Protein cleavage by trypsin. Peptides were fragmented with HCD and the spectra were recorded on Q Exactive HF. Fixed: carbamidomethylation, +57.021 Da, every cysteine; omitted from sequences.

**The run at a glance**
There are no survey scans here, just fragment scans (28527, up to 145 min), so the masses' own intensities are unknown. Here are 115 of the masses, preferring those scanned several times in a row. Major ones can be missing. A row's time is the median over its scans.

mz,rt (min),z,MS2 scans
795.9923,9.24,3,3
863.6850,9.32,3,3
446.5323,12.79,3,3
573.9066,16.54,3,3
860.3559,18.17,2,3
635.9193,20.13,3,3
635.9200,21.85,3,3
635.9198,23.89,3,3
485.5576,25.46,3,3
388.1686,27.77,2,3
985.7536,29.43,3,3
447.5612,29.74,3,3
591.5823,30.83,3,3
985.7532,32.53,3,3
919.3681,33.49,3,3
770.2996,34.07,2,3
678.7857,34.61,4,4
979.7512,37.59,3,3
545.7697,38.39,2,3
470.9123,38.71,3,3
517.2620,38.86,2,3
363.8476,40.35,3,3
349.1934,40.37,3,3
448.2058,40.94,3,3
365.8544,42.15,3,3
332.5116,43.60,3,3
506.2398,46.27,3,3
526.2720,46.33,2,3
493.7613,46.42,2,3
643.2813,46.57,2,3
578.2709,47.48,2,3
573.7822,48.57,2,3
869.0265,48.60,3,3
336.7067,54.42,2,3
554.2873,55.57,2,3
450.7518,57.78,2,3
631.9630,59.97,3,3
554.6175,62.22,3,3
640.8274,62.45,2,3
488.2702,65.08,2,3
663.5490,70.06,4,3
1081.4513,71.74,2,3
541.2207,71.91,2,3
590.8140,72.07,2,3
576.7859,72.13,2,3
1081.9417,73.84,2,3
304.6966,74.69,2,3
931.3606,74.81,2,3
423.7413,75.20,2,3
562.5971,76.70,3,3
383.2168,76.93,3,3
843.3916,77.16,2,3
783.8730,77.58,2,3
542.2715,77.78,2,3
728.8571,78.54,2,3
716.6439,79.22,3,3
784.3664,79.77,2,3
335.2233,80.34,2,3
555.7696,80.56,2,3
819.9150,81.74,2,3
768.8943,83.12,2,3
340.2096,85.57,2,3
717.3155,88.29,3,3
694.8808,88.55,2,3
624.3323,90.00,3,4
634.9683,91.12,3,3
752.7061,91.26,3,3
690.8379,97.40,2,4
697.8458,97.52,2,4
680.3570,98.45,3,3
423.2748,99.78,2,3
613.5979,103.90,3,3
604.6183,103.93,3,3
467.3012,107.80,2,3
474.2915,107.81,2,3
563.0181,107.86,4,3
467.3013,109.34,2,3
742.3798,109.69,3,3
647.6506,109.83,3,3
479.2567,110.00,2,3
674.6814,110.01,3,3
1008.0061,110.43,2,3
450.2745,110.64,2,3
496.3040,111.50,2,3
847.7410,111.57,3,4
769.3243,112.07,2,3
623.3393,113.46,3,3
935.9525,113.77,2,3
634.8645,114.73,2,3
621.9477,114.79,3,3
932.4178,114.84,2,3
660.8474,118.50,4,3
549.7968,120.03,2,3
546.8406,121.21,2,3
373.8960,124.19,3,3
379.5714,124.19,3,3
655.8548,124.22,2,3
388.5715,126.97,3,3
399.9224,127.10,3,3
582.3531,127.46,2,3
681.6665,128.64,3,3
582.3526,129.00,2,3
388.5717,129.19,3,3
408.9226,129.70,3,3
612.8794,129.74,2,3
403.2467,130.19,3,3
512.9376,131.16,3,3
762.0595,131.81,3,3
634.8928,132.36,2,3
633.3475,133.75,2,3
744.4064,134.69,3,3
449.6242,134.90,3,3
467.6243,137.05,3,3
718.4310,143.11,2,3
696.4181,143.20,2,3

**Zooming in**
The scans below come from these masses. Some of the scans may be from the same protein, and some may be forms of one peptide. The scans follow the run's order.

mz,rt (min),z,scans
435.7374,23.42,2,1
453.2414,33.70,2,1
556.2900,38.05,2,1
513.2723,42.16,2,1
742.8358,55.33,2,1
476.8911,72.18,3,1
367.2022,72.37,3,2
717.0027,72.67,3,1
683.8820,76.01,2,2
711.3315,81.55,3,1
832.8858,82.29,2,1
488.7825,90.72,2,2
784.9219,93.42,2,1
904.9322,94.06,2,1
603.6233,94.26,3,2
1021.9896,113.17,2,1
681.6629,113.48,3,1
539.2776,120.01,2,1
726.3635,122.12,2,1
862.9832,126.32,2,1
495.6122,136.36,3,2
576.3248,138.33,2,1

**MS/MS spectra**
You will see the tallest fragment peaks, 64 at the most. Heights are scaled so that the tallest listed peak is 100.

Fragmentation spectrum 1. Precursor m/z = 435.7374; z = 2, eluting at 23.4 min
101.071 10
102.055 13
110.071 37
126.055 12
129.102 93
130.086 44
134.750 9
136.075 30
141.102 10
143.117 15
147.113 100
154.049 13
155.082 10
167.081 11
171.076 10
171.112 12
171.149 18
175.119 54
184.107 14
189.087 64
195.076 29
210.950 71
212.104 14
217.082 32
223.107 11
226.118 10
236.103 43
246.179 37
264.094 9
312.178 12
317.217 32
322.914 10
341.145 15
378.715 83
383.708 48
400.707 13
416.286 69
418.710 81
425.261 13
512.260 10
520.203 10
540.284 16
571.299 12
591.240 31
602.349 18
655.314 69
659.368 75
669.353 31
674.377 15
Proposed sequence: NPGADVAVK
Probability correct: 99%
Peaks accounted for: 129.102 -> y1-H2O; 130.086 -> y1-NH3; 147.113 -> y1; 184.107 -> a2; 195.076 -> b2-NH3; 212.104 -> b2; 226.118 -> internal PGA; 246.179 -> y2; 317.217 -> y3; 341.145 -> internal PGAD; 378.715 -> y8++; 416.286 -> y4; 602.349 -> y6; 659.368 -> y7

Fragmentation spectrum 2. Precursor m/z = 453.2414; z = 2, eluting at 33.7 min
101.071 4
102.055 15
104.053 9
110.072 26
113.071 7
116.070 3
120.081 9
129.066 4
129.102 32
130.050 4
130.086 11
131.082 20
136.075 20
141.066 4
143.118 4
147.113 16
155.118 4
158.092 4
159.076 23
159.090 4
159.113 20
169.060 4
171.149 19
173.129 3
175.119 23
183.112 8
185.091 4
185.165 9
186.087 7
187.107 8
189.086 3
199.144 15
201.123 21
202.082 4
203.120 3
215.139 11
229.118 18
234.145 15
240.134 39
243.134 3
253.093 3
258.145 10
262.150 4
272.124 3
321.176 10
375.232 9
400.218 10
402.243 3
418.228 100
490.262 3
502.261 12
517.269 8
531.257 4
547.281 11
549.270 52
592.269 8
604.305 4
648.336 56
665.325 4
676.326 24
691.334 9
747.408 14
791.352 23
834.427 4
Proposed sequence: ASVVMPSSK
Probability correct: 99%
Peaks accounted for: 104.053 -> immonium M; 129.102 -> y1-H2O; 130.086 -> y1-NH3; 131.082 -> a2; 141.066 -> b2-H2O; 147.113 -> y1; 159.076 -> b2; 159.113 -> internal SV-CO; 171.149 -> internal VV-CO; 185.091 -> internal PS; 187.107 -> internal SV; 199.144 -> internal VV; 234.145 -> y2; 240.134 -> b3-H2O; 258.145 -> b3; 272.124 -> internal PSS; 321.176 -> y3; 400.218 -> y4-H2O; 418.228 -> y4; 531.257 -> y5-H2O; 549.270 -> y5; 648.336 -> y6; 747.408 -> y7; 834.427 -> y8
Probably co-isolated: LKGELESSDQVR [z=3] - 175.119 -> y1; 402.243 -> y3; 517.269 -> y4; 604.305 -> y5; 691.334 -> y6

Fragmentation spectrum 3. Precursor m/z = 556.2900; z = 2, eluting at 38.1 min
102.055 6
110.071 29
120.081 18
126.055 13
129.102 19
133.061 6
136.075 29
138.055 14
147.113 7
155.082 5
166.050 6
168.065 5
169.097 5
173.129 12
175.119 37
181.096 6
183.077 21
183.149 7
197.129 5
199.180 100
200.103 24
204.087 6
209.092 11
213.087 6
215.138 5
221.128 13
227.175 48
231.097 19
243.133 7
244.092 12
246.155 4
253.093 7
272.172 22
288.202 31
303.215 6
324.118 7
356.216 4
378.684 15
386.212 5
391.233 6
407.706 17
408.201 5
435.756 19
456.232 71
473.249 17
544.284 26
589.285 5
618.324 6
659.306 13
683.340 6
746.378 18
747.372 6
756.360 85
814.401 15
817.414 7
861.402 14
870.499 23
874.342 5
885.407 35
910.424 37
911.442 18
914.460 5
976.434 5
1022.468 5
Proposed sequence: LIEPDASNPR
Probability correct: 99%
Peaks accounted for: 102.055 -> immonium E; 175.119 -> y1; 199.180 -> a2; 227.175 -> b2; 272.172 -> y2; 356.216 -> b3; 378.684 -> y7++; 386.212 -> y3; 473.249 -> y4; 544.284 -> y5; 659.306 -> y6; 756.360 -> y7; 885.407 -> y8

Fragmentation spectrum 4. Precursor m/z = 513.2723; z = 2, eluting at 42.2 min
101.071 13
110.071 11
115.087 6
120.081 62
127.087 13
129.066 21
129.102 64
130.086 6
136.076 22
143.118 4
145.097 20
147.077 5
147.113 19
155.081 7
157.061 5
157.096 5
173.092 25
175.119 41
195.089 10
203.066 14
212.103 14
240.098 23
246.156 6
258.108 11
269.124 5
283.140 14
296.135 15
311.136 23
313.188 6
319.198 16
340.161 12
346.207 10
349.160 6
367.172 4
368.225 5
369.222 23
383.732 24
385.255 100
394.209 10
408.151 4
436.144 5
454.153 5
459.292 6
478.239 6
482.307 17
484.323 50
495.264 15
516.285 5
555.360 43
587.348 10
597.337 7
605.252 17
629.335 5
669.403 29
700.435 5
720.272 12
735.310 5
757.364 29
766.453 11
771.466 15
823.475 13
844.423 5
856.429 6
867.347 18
Proposed sequence: SDGPNAVPLR
Probability correct: 99%
Peaks accounted for: 175.119 -> y1; 203.066 -> b2; 269.124 -> internal GPN; 283.140 -> internal PNA; 340.161 -> internal GPNA; 368.225 -> y3-NH3; 383.732 -> y7++; 385.255 -> y3; 454.153 -> b5-NH3; 484.323 -> y4; 555.360 -> y5; 669.403 -> y6; 766.453 -> y7; 823.475 -> y8

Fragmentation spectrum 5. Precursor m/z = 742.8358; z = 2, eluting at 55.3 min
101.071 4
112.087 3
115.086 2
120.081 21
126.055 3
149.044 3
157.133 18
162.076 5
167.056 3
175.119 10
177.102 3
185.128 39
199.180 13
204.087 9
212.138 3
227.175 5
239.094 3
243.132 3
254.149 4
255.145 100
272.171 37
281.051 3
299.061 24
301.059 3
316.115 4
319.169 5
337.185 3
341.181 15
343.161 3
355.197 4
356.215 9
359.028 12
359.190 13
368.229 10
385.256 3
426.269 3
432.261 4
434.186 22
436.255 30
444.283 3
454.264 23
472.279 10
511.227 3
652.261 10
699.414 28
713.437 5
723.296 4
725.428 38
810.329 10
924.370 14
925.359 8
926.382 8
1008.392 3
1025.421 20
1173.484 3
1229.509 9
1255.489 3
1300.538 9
Proposed sequence: IAAGFTNSASMN[+0.9840]GDK
Probability correct: 90%
Peaks accounted for: 120.081 -> immonium F; 157.133 -> a2; 185.128 -> b2; 434.186 -> y4; 652.261 -> y6; 723.296 -> y7; 810.329 -> y8; 924.370 -> y9; 1008.392 -> y10-NH3; 1025.421 -> y10; 1229.509 -> y12; 1300.538 -> y13

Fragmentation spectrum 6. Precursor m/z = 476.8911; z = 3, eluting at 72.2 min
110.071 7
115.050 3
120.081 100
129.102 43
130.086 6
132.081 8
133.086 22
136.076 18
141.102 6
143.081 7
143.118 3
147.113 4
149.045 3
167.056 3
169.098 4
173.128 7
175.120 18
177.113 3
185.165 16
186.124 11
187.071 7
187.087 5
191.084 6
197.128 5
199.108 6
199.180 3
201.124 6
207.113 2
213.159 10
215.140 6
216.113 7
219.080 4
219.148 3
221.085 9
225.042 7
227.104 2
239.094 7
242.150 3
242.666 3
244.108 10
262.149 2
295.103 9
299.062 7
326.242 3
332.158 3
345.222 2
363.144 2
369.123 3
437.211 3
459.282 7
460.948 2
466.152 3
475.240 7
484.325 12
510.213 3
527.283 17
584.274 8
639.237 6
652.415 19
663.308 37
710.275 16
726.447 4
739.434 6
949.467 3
Proposed sequence: GGFSMTGKPEFDR
Probability correct: 99%
Peaks accounted for: 115.050 -> b2; 120.081 -> immonium F; 175.120 -> y1; 244.108 -> b3-H2O; 332.158 -> y5++; 437.211 -> y3; 475.240 -> y8++; 584.274 -> y10++; 663.308 -> y5; 949.467 -> y8

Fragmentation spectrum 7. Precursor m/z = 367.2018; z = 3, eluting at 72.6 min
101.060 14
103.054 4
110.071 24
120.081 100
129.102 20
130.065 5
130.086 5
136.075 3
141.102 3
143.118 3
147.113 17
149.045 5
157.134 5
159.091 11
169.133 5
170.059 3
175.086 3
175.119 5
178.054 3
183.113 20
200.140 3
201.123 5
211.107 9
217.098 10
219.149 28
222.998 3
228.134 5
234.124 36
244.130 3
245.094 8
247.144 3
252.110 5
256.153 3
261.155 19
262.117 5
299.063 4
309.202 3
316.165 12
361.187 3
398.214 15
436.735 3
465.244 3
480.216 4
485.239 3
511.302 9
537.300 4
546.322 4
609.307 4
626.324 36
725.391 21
Proposed sequence: LNFVDLHNK
Probability correct: 99%
Peaks accounted for: 110.071 -> immonium H; 120.081 -> immonium F; 129.102 -> y1-H2O; 130.086 -> y1-NH3; 147.113 -> y1; 200.140 -> a2; 211.107 -> b2-NH3; 219.149 -> internal FV-CO; 228.134 -> b2; 234.124 -> internal NF-CO; 244.130 -> y2-NH3; 247.144 -> internal FV; 252.110 -> internal HN; 256.153 -> y4++; 261.155 -> y2; 262.117 -> internal NF; 361.187 -> internal NFV; 398.214 -> y3; 436.735 -> y7++; 465.244 -> internal VDLH; 480.216 -> internal DLHN; 485.239 -> y8-NH3++; 511.302 -> y4; 626.324 -> y5; 725.391 -> y6

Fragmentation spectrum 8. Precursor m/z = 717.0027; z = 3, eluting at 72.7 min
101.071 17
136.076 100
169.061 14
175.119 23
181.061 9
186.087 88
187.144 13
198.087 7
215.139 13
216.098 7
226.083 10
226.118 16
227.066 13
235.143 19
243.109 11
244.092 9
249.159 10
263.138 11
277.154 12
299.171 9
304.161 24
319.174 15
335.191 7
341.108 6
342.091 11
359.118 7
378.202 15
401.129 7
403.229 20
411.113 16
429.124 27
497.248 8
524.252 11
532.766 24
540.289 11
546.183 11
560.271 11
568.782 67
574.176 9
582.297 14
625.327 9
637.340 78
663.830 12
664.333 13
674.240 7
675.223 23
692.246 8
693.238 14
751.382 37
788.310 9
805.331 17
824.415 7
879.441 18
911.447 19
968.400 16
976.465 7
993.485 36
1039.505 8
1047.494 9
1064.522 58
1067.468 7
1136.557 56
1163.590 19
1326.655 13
Proposed sequence: QDDSYTLYVANQNPHVER
Probability correct: 99%
Peaks accounted for: 101.071 -> a1; 136.076 -> immonium Y; 175.119 -> y1; 186.087 -> internal AN; 187.144 -> internal TL-CO; 215.139 -> internal TL; 216.098 -> a2; 226.083 -> b2-H2O; 227.066 -> b2-NH3; 235.143 -> internal YV-CO; 243.109 -> internal NQ; 244.092 -> b2; 249.159 -> internal LY-CO; 263.138 -> internal YV; 277.154 -> internal LY; 304.161 -> y2; 319.174 -> y5++; 341.108 -> b3-H2O; 342.091 -> b3-NH3; 359.118 -> b3; 378.202 -> internal YTL; 403.229 -> y3; 429.124 -> b4-NH3; 497.248 -> y8++; 524.252 -> y9-NH3++; 532.766 -> y9++; 540.289 -> y4; 582.297 -> y10++; 637.340 -> y5; 663.830 -> y11++; 664.333 -> y11++ isotope; 692.246 -> b6-H2O; 693.238 -> b6-NH3; 751.382 -> y6; 805.331 -> b7-H2O; 879.441 -> y7; 968.400 -> b8-H2O; 976.465 -> y8-NH3; 993.485 -> y8; 1047.494 -> y9-NH3; 1064.522 -> y9; 1067.468 -> b9-H2O; 1163.590 -> y10; 1326.655 -> y11

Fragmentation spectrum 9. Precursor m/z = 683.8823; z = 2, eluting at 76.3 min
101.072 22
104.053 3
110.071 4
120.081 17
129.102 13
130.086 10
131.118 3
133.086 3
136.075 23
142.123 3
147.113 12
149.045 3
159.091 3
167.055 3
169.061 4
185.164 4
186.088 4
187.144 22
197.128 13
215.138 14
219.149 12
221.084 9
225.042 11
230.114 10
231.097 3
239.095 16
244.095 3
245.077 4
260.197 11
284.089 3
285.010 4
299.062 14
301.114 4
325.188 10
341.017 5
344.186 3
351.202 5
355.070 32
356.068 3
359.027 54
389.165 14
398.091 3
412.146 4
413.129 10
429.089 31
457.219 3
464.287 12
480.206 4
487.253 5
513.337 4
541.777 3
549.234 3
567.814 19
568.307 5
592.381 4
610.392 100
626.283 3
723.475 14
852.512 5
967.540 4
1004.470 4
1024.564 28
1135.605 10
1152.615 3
Proposed sequence: LTQGDELPPGVIK
Probability correct: 99%
Peaks accounted for: 101.072 -> immonium Q; 129.102 -> y1-H2O; 130.086 -> y1-NH3; 147.113 -> y1; 186.088 -> internal QG; 187.144 -> a2; 197.128 -> b2-H2O; 215.138 -> b2; 230.114 -> internal TQ; 245.077 -> internal DE; 260.197 -> y2; 301.114 -> internal QGD; 325.188 -> b3-H2O; 351.202 -> internal PPGV; 464.287 -> internal PPGVI; 513.337 -> y5; 567.814 -> y11-H2O++; 568.307 -> y11-NH3++; 610.392 -> y6; 626.283 -> b6-H2O; 723.475 -> y7; 852.512 -> y8; 967.540 -> y9; 1024.564 -> y10; 1135.605 -> y11-NH3; 1152.615 -> y11

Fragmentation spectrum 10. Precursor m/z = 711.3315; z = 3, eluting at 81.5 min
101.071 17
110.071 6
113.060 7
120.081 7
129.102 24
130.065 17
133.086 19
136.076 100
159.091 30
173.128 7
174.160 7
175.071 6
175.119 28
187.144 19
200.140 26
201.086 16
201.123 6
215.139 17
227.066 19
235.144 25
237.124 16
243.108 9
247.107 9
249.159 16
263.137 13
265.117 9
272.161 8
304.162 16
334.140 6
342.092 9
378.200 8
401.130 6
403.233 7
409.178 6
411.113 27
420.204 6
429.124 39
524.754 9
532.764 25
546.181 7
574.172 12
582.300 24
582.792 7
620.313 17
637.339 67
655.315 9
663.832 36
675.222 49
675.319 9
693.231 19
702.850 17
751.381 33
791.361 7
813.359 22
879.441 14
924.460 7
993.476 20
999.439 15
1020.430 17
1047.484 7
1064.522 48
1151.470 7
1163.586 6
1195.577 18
Relative to scan 8, this peptide measures about 17.01 Da lighter. Shared peaks include that scan's y6, y7, y8, y9, y9++, y10, y10++ and y11++.
Proposed sequence: [-17.0265]-QDDSYTLYVANQNPHVER
Probability correct: 90%
Peaks accounted for: 101.071 -> immonium Q; 110.071 -> immonium H; 136.076 -> immonium Y; 175.119 -> y1; 187.144 -> internal TL-CO; 215.139 -> internal TL; 227.066 -> b2; 235.144 -> internal YV-CO; 237.124 -> internal YT-CO; 243.108 -> internal NQ; 247.107 -> internal YT-H2O; 263.137 -> internal YV; 265.117 -> internal YT; 304.162 -> y2; 342.092 -> b3; 378.200 -> internal YTL; 401.130 -> a4; 403.233 -> y3; 411.113 -> b4-H2O; 429.124 -> b4; 532.764 -> y9++; 574.172 -> b5-H2O; 582.300 -> y10++; 620.313 -> y5-NH3; 637.339 -> y5; 655.315 -> y11-NH3++; 663.832 -> y11++; 675.222 -> b6-H2O; 693.231 -> b6; 751.381 -> y6; 879.441 -> y7; 993.476 -> y8; 1047.484 -> y9-NH3; 1064.522 -> y9; 1163.586 -> y10

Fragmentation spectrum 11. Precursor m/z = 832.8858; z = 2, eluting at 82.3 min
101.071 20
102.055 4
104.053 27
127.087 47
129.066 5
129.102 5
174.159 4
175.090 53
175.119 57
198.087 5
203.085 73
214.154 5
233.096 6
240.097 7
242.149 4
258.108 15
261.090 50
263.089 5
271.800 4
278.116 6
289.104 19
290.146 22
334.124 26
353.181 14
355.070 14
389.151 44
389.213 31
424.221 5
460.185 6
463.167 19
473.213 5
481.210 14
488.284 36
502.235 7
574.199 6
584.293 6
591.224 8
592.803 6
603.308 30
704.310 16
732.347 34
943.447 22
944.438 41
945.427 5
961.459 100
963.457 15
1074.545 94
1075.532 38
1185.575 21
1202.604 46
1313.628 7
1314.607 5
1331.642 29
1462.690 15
Proposed sequence: AMMEQLQTEDVVDR
Probability correct: 99%
Peaks accounted for: 101.071 -> immonium Q; 102.055 -> immonium E; 104.053 -> immonium M; 175.090 -> a2; 175.119 -> y1; 203.085 -> b2; 214.154 -> internal QL-CO; 233.096 -> internal ME-CO; 240.097 -> internal EQ-H2O; 242.149 -> internal QL; 258.108 -> internal EQ; 261.090 -> internal ME; 263.089 -> internal MM; 290.146 -> y2; 334.124 -> b3; 389.151 -> internal MEQ; 389.213 -> y3; 463.167 -> b4; 488.284 -> y4; 502.235 -> internal MEQL; 574.199 -> b5-NH3; 591.224 -> b5; 592.803 -> y10-H2O++; 603.308 -> y5; 704.310 -> b6; 732.347 -> y6; 943.447 -> y8-H2O; 944.438 -> y8-NH3; 961.459 -> y8; 1074.545 -> y9; 1185.575 -> y10-NH3; 1202.604 -> y10; 1313.628 -> y11-H2O; 1314.607 -> y11-NH3; 1331.642 -> y11; 1462.690 -> y12

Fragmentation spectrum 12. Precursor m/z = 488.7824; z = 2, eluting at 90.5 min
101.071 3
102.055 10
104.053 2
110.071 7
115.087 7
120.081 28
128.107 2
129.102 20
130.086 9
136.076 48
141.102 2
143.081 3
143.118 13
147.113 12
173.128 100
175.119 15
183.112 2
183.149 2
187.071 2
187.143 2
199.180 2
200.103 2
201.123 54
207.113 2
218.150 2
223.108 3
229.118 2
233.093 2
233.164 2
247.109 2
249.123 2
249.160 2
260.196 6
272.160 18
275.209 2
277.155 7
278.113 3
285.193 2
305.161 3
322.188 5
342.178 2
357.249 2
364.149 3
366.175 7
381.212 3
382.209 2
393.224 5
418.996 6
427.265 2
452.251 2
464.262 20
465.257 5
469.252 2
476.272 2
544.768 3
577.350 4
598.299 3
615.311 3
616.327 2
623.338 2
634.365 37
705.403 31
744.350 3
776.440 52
Proposed sequence: SLAAGIAAFR
Probability correct: 99%
Peaks accounted for: 115.087 -> internal AA-CO; 120.081 -> immonium F; 143.081 -> internal AA; 173.128 -> a2; 175.119 -> y1; 183.112 -> b2-H2O; 200.103 -> internal AAG; 201.123 -> b2; 272.160 -> b3; 305.161 -> y2-NH3; 322.188 -> y2; 382.209 -> b5-H2O; 393.224 -> y3; 464.262 -> y4; 577.350 -> y5; 634.365 -> y6; 705.403 -> y7; 776.440 -> y8

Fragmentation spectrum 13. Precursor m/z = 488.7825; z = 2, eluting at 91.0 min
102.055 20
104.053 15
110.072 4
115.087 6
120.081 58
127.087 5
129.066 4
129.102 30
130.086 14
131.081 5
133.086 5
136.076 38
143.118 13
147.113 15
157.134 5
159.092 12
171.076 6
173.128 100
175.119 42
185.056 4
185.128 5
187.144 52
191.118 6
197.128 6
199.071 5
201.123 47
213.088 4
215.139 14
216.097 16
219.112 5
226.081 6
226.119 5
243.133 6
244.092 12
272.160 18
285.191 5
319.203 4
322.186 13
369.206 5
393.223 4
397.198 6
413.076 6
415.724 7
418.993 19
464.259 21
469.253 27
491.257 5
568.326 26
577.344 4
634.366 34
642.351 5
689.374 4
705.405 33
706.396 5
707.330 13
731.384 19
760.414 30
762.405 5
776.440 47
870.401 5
Same precursor as scan 12. Recurring here: scan 12's y1, y2, y3, y4, y5, y6, y7 and y8.
Proposed sequence: SLAAGIAAFR
Probability correct: 99%
Peaks accounted for: 120.081 -> immonium F; 129.066 -> internal AG; 157.134 -> internal LA-CO; 173.128 -> a2; 175.119 -> y1; 185.128 -> internal LA; 191.118 -> internal AF-CO; 201.123 -> b2; 219.112 -> internal AF; 272.160 -> b3; 322.186 -> y2; 393.223 -> y3; 464.259 -> y4; 577.344 -> y5; 634.366 -> y6; 705.405 -> y7; 776.440 -> y8

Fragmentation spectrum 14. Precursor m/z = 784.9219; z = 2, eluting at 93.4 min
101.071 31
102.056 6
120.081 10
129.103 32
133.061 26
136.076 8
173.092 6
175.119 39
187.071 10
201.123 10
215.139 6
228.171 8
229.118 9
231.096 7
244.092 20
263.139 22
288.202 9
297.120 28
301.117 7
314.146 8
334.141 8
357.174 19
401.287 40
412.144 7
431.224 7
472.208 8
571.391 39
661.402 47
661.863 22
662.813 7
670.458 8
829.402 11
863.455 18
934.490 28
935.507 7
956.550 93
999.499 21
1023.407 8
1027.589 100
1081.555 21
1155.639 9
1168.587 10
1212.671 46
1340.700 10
Proposed sequence: LDQGQAGDNVGILLR
Probability correct: 99%
Peaks accounted for: 101.071 -> immonium Q; 175.119 -> y1; 201.123 -> a2; 229.118 -> b2; 244.092 -> internal DQ; 288.202 -> y2; 314.146 -> internal QGQ; 357.174 -> b3; 401.287 -> y3; 571.391 -> y5; 661.863 -> y13-H2O++; 670.458 -> y6; 956.550 -> y9; 1027.589 -> y10; 1155.639 -> y11; 1212.671 -> y12

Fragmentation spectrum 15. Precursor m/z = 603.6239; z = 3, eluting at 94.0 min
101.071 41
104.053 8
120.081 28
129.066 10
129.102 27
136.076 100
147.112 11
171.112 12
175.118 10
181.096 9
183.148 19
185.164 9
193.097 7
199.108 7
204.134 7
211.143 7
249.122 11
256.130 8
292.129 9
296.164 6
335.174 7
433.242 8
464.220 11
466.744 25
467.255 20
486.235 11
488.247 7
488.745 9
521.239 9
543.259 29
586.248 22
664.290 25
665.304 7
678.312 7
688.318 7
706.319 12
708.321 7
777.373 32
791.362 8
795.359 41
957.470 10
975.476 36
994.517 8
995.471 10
Proposed sequence: MPSAVGYQPTLAEEMGK
Probability correct: 99%
Peaks accounted for: 101.071 -> immonium Q; 104.053 -> immonium M; 129.102 -> y1-H2O; 136.076 -> immonium Y; 147.112 -> y1; 171.112 -> internal AV; 181.096 -> internal PT-H2O; 199.108 -> internal PT; 204.134 -> y2; 256.130 -> internal PSA; 292.129 -> internal YQ; 335.174 -> y3; 464.220 -> y4; 486.235 -> b5; 488.247 -> y9++; 488.745 -> y9++ isotope; 543.259 -> b6; 664.290 -> y6; 688.318 -> b7-H2O; 706.319 -> b7; 777.373 -> y7; 957.470 -> y9-H2O; 975.476 -> y9

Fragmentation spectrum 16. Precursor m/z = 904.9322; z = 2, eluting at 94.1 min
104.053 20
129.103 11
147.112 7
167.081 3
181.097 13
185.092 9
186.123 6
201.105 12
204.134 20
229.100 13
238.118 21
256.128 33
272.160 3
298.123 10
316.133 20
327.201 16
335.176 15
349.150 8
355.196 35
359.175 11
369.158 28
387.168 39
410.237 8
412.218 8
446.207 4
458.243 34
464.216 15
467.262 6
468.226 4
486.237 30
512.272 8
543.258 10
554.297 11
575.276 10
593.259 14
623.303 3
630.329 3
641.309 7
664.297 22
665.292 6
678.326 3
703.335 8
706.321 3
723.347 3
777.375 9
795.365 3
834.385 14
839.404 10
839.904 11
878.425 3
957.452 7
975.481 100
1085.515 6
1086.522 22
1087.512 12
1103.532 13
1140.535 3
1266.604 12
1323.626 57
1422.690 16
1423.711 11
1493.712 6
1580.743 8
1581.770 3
Same neutral mass as scan 15, in a different charge state and at about the same time. Recurring here: scan 15's b7, y1, y2, y3, y4, y6, y7 and y9.
Proposed sequence: MPSAVGYQPTLAEEMGK
Probability correct: 99%
Peaks accounted for: 104.053 -> immonium M; 129.103 -> y1-H2O; 147.112 -> y1; 167.081 -> internal PS-H2O; 185.092 -> internal PS; 186.123 -> y2-H2O; 201.105 -> a2; 204.134 -> y2; 229.100 -> b2; 238.118 -> internal PSA-H2O; 256.128 -> internal PSA; 298.123 -> b3-H2O; 316.133 -> b3; 335.176 -> y3; 349.150 -> internal GYQ; 355.196 -> internal PSAV; 359.175 -> a4; 369.158 -> b4-H2O; 387.168 -> b4; 412.218 -> internal PSAVG; 446.207 -> y4-H2O; 458.243 -> a5; 464.216 -> y4; 468.226 -> b5-H2O; 486.237 -> b5; 512.272 -> internal PTLAE; 543.258 -> b6; 593.259 -> y5; 641.309 -> internal PTLAEE; 664.297 -> y6; 678.326 -> a7; 703.335 -> y13-NH3++; 706.321 -> b7; 777.375 -> y7; 834.385 -> b8; 839.404 -> y16++; 839.904 -> y16++ isotope; 878.425 -> y8; 975.481 -> y9; 1085.515 -> y10-H2O; 1086.522 -> y10-NH3; 1103.532 -> y10; 1266.604 -> y11; 1323.626 -> y12; 1422.690 -> y13; 1493.712 -> y14; 1580.743 -> y15

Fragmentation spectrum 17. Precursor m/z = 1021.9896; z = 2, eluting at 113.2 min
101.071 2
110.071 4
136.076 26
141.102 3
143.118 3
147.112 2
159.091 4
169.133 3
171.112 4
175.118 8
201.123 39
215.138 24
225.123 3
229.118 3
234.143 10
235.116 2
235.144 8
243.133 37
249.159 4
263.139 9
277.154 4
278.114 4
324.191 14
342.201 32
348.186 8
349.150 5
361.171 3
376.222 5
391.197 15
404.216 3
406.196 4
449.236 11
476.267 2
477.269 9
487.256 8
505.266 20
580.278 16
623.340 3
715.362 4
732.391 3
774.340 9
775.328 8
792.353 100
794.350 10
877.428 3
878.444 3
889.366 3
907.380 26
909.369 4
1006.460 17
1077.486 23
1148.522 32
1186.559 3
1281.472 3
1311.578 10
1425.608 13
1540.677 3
Proposed sequence: no confident match

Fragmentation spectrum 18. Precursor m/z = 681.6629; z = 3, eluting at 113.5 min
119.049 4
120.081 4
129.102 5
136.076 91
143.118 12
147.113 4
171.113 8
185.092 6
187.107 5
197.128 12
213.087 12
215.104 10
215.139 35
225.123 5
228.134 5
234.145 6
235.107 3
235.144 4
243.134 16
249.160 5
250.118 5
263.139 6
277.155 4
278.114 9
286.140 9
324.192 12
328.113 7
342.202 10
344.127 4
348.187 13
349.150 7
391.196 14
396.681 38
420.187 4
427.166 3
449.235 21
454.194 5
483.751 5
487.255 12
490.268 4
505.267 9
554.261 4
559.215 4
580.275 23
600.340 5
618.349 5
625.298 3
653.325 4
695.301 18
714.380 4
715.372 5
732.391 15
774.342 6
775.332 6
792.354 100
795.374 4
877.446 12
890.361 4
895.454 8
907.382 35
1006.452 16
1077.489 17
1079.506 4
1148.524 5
Proposed sequence: not identified

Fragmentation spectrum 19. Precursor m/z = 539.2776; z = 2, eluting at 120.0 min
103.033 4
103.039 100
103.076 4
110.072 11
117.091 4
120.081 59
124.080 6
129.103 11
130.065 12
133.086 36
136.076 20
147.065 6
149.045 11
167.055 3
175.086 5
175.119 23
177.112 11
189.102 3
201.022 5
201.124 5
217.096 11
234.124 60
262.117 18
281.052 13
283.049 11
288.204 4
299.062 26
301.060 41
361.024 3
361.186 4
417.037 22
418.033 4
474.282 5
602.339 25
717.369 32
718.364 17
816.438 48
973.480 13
Proposed sequence: NFVDQWLR
Probability correct: 99%
Peaks accounted for: 120.081 -> immonium F; 175.119 -> y1; 234.124 -> a2; 262.117 -> b2; 288.204 -> y2; 361.186 -> b3; 474.282 -> y3; 602.339 -> y4; 717.369 -> y5; 816.438 -> y6

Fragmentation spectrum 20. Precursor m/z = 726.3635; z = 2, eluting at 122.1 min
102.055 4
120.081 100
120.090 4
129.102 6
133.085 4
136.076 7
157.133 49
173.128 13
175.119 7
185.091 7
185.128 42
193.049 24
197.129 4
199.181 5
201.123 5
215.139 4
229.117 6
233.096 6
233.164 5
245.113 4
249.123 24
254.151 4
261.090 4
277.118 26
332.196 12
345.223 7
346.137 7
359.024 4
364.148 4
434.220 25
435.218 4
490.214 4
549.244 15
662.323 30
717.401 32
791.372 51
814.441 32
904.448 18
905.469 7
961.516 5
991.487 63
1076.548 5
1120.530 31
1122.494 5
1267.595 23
Proposed sequence: ALFESIELDQMR
Probability correct: 99%
Peaks accounted for: 102.055 -> immonium E; 120.081 -> immonium F; 157.133 -> a2; 173.128 -> internal SI-CO; 175.119 -> y1; 185.128 -> b2; 201.123 -> internal SI; 229.117 -> internal LD; 249.123 -> internal FE-CO; 277.118 -> internal FE; 332.196 -> b3; 346.137 -> internal FES-H2O; 364.148 -> internal FES; 434.220 -> y3; 549.244 -> y4; 662.323 -> y5; 791.372 -> y6; 904.448 -> y7; 991.487 -> y8; 1120.530 -> y9; 1267.595 -> y10

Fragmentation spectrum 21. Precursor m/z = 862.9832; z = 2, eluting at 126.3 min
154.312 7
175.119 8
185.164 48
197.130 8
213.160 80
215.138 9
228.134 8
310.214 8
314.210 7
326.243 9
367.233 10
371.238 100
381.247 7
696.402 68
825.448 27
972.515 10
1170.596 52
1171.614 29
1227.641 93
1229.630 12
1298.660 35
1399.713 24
Proposed sequence: VLLTAGPTFEPIDPVR
Probability correct: 99%
Peaks accounted for: 175.119 -> y1; 185.164 -> a2; 197.130 -> internal PV; 213.160 -> b2; 215.138 -> internal LT; 326.243 -> b3; 371.238 -> y3; 696.402 -> y6; 825.448 -> y7; 972.515 -> y8; 1170.596 -> y10; 1227.641 -> y11; 1298.660 -> y12; 1399.713 -> y13

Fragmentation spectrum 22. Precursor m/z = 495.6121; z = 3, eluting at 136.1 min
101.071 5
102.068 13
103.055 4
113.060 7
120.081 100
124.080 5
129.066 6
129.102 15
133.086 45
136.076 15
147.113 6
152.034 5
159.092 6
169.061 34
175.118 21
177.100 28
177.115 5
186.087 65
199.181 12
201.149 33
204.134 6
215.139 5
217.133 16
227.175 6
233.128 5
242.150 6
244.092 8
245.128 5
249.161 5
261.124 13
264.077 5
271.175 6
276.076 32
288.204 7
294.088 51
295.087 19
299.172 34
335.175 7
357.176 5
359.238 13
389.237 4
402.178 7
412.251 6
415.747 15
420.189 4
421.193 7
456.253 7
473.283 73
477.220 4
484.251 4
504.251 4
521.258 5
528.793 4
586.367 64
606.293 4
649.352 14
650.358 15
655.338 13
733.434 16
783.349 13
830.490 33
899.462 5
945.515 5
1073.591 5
Proposed sequence: GQLLQDPFLNALR
Probability correct: 99%
Peaks accounted for: 101.071 -> immonium Q; 120.081 -> immonium F; 169.061 -> b2-NH3; 175.118 -> y1; 186.087 -> b2; 199.181 -> internal LL-CO; 217.133 -> internal PF-CO; 227.175 -> internal LL; 242.150 -> internal QL; 244.092 -> internal QD; 245.128 -> internal PF; 271.175 -> a3; 288.204 -> y2; 299.172 -> b3; 357.176 -> internal LQD; 359.238 -> y3; 412.251 -> b4; 415.747 -> y7++; 456.253 -> y4-NH3; 473.283 -> y4; 586.367 -> y5; 655.338 -> b6; 733.434 -> y6; 830.490 -> y7; 899.462 -> b8; 945.515 -> y8

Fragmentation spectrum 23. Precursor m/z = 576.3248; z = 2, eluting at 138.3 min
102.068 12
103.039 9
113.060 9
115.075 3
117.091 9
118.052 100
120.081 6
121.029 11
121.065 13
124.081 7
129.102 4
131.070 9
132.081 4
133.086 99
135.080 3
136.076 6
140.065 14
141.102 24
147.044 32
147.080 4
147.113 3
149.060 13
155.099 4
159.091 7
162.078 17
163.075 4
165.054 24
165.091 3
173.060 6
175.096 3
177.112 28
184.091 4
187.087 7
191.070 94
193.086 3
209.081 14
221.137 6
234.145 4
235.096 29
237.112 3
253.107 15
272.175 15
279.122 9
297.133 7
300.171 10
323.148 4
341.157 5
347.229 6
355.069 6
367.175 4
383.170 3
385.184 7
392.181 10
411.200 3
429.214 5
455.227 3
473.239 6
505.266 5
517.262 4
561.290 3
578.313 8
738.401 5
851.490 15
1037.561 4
Proposed sequence: LWLDYILSK with an M+1 precursor
Probability correct: 75%
Peaks accounted for: 129.102 -> y1-H2O; 136.076 -> immonium Y; 147.113 -> y1; 159.091 -> immonium W; 234.145 -> y2; 272.175 -> a2; 300.171 -> b2; 347.229 -> y3; 738.401 -> y6; 851.490 -> y7; 1037.561 -> y8

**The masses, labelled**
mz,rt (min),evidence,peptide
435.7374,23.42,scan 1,NPGADVAVK
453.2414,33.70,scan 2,ASVVMPSSK
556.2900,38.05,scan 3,LIEPDASNPR
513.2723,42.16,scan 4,SDGPNAVPLR
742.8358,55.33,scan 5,IAAGFTNSASMN[+0.9840]GDK
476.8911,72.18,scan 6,GGFSMTGKPEFDR
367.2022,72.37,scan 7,LNFVDLHNK
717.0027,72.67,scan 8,QDDSYTLYVANQNPHVER
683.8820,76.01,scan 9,LTQGDELPPGVIK
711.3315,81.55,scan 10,[-17.0265]-QDDSYTLYVANQNPHVER
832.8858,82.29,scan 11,AMMEQLQTEDVVDR
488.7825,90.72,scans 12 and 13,SLAAGIAAFR
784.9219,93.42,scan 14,LDQGQAGDNVGILLR
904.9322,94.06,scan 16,MPSAVGYQPTLAEEMGK
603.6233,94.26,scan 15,MPSAVGYQPTLAEEMGK
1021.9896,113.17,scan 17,unlabelled
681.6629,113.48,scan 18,unlabelled
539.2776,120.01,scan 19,NFVDQWLR
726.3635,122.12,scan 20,ALFESIELDQMR
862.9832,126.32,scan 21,VLLTAGPTFEPIDPVR
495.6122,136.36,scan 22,GQLLQDPFLNALR
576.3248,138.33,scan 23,LWLDYILSK with an M+1 precursor (uncertain)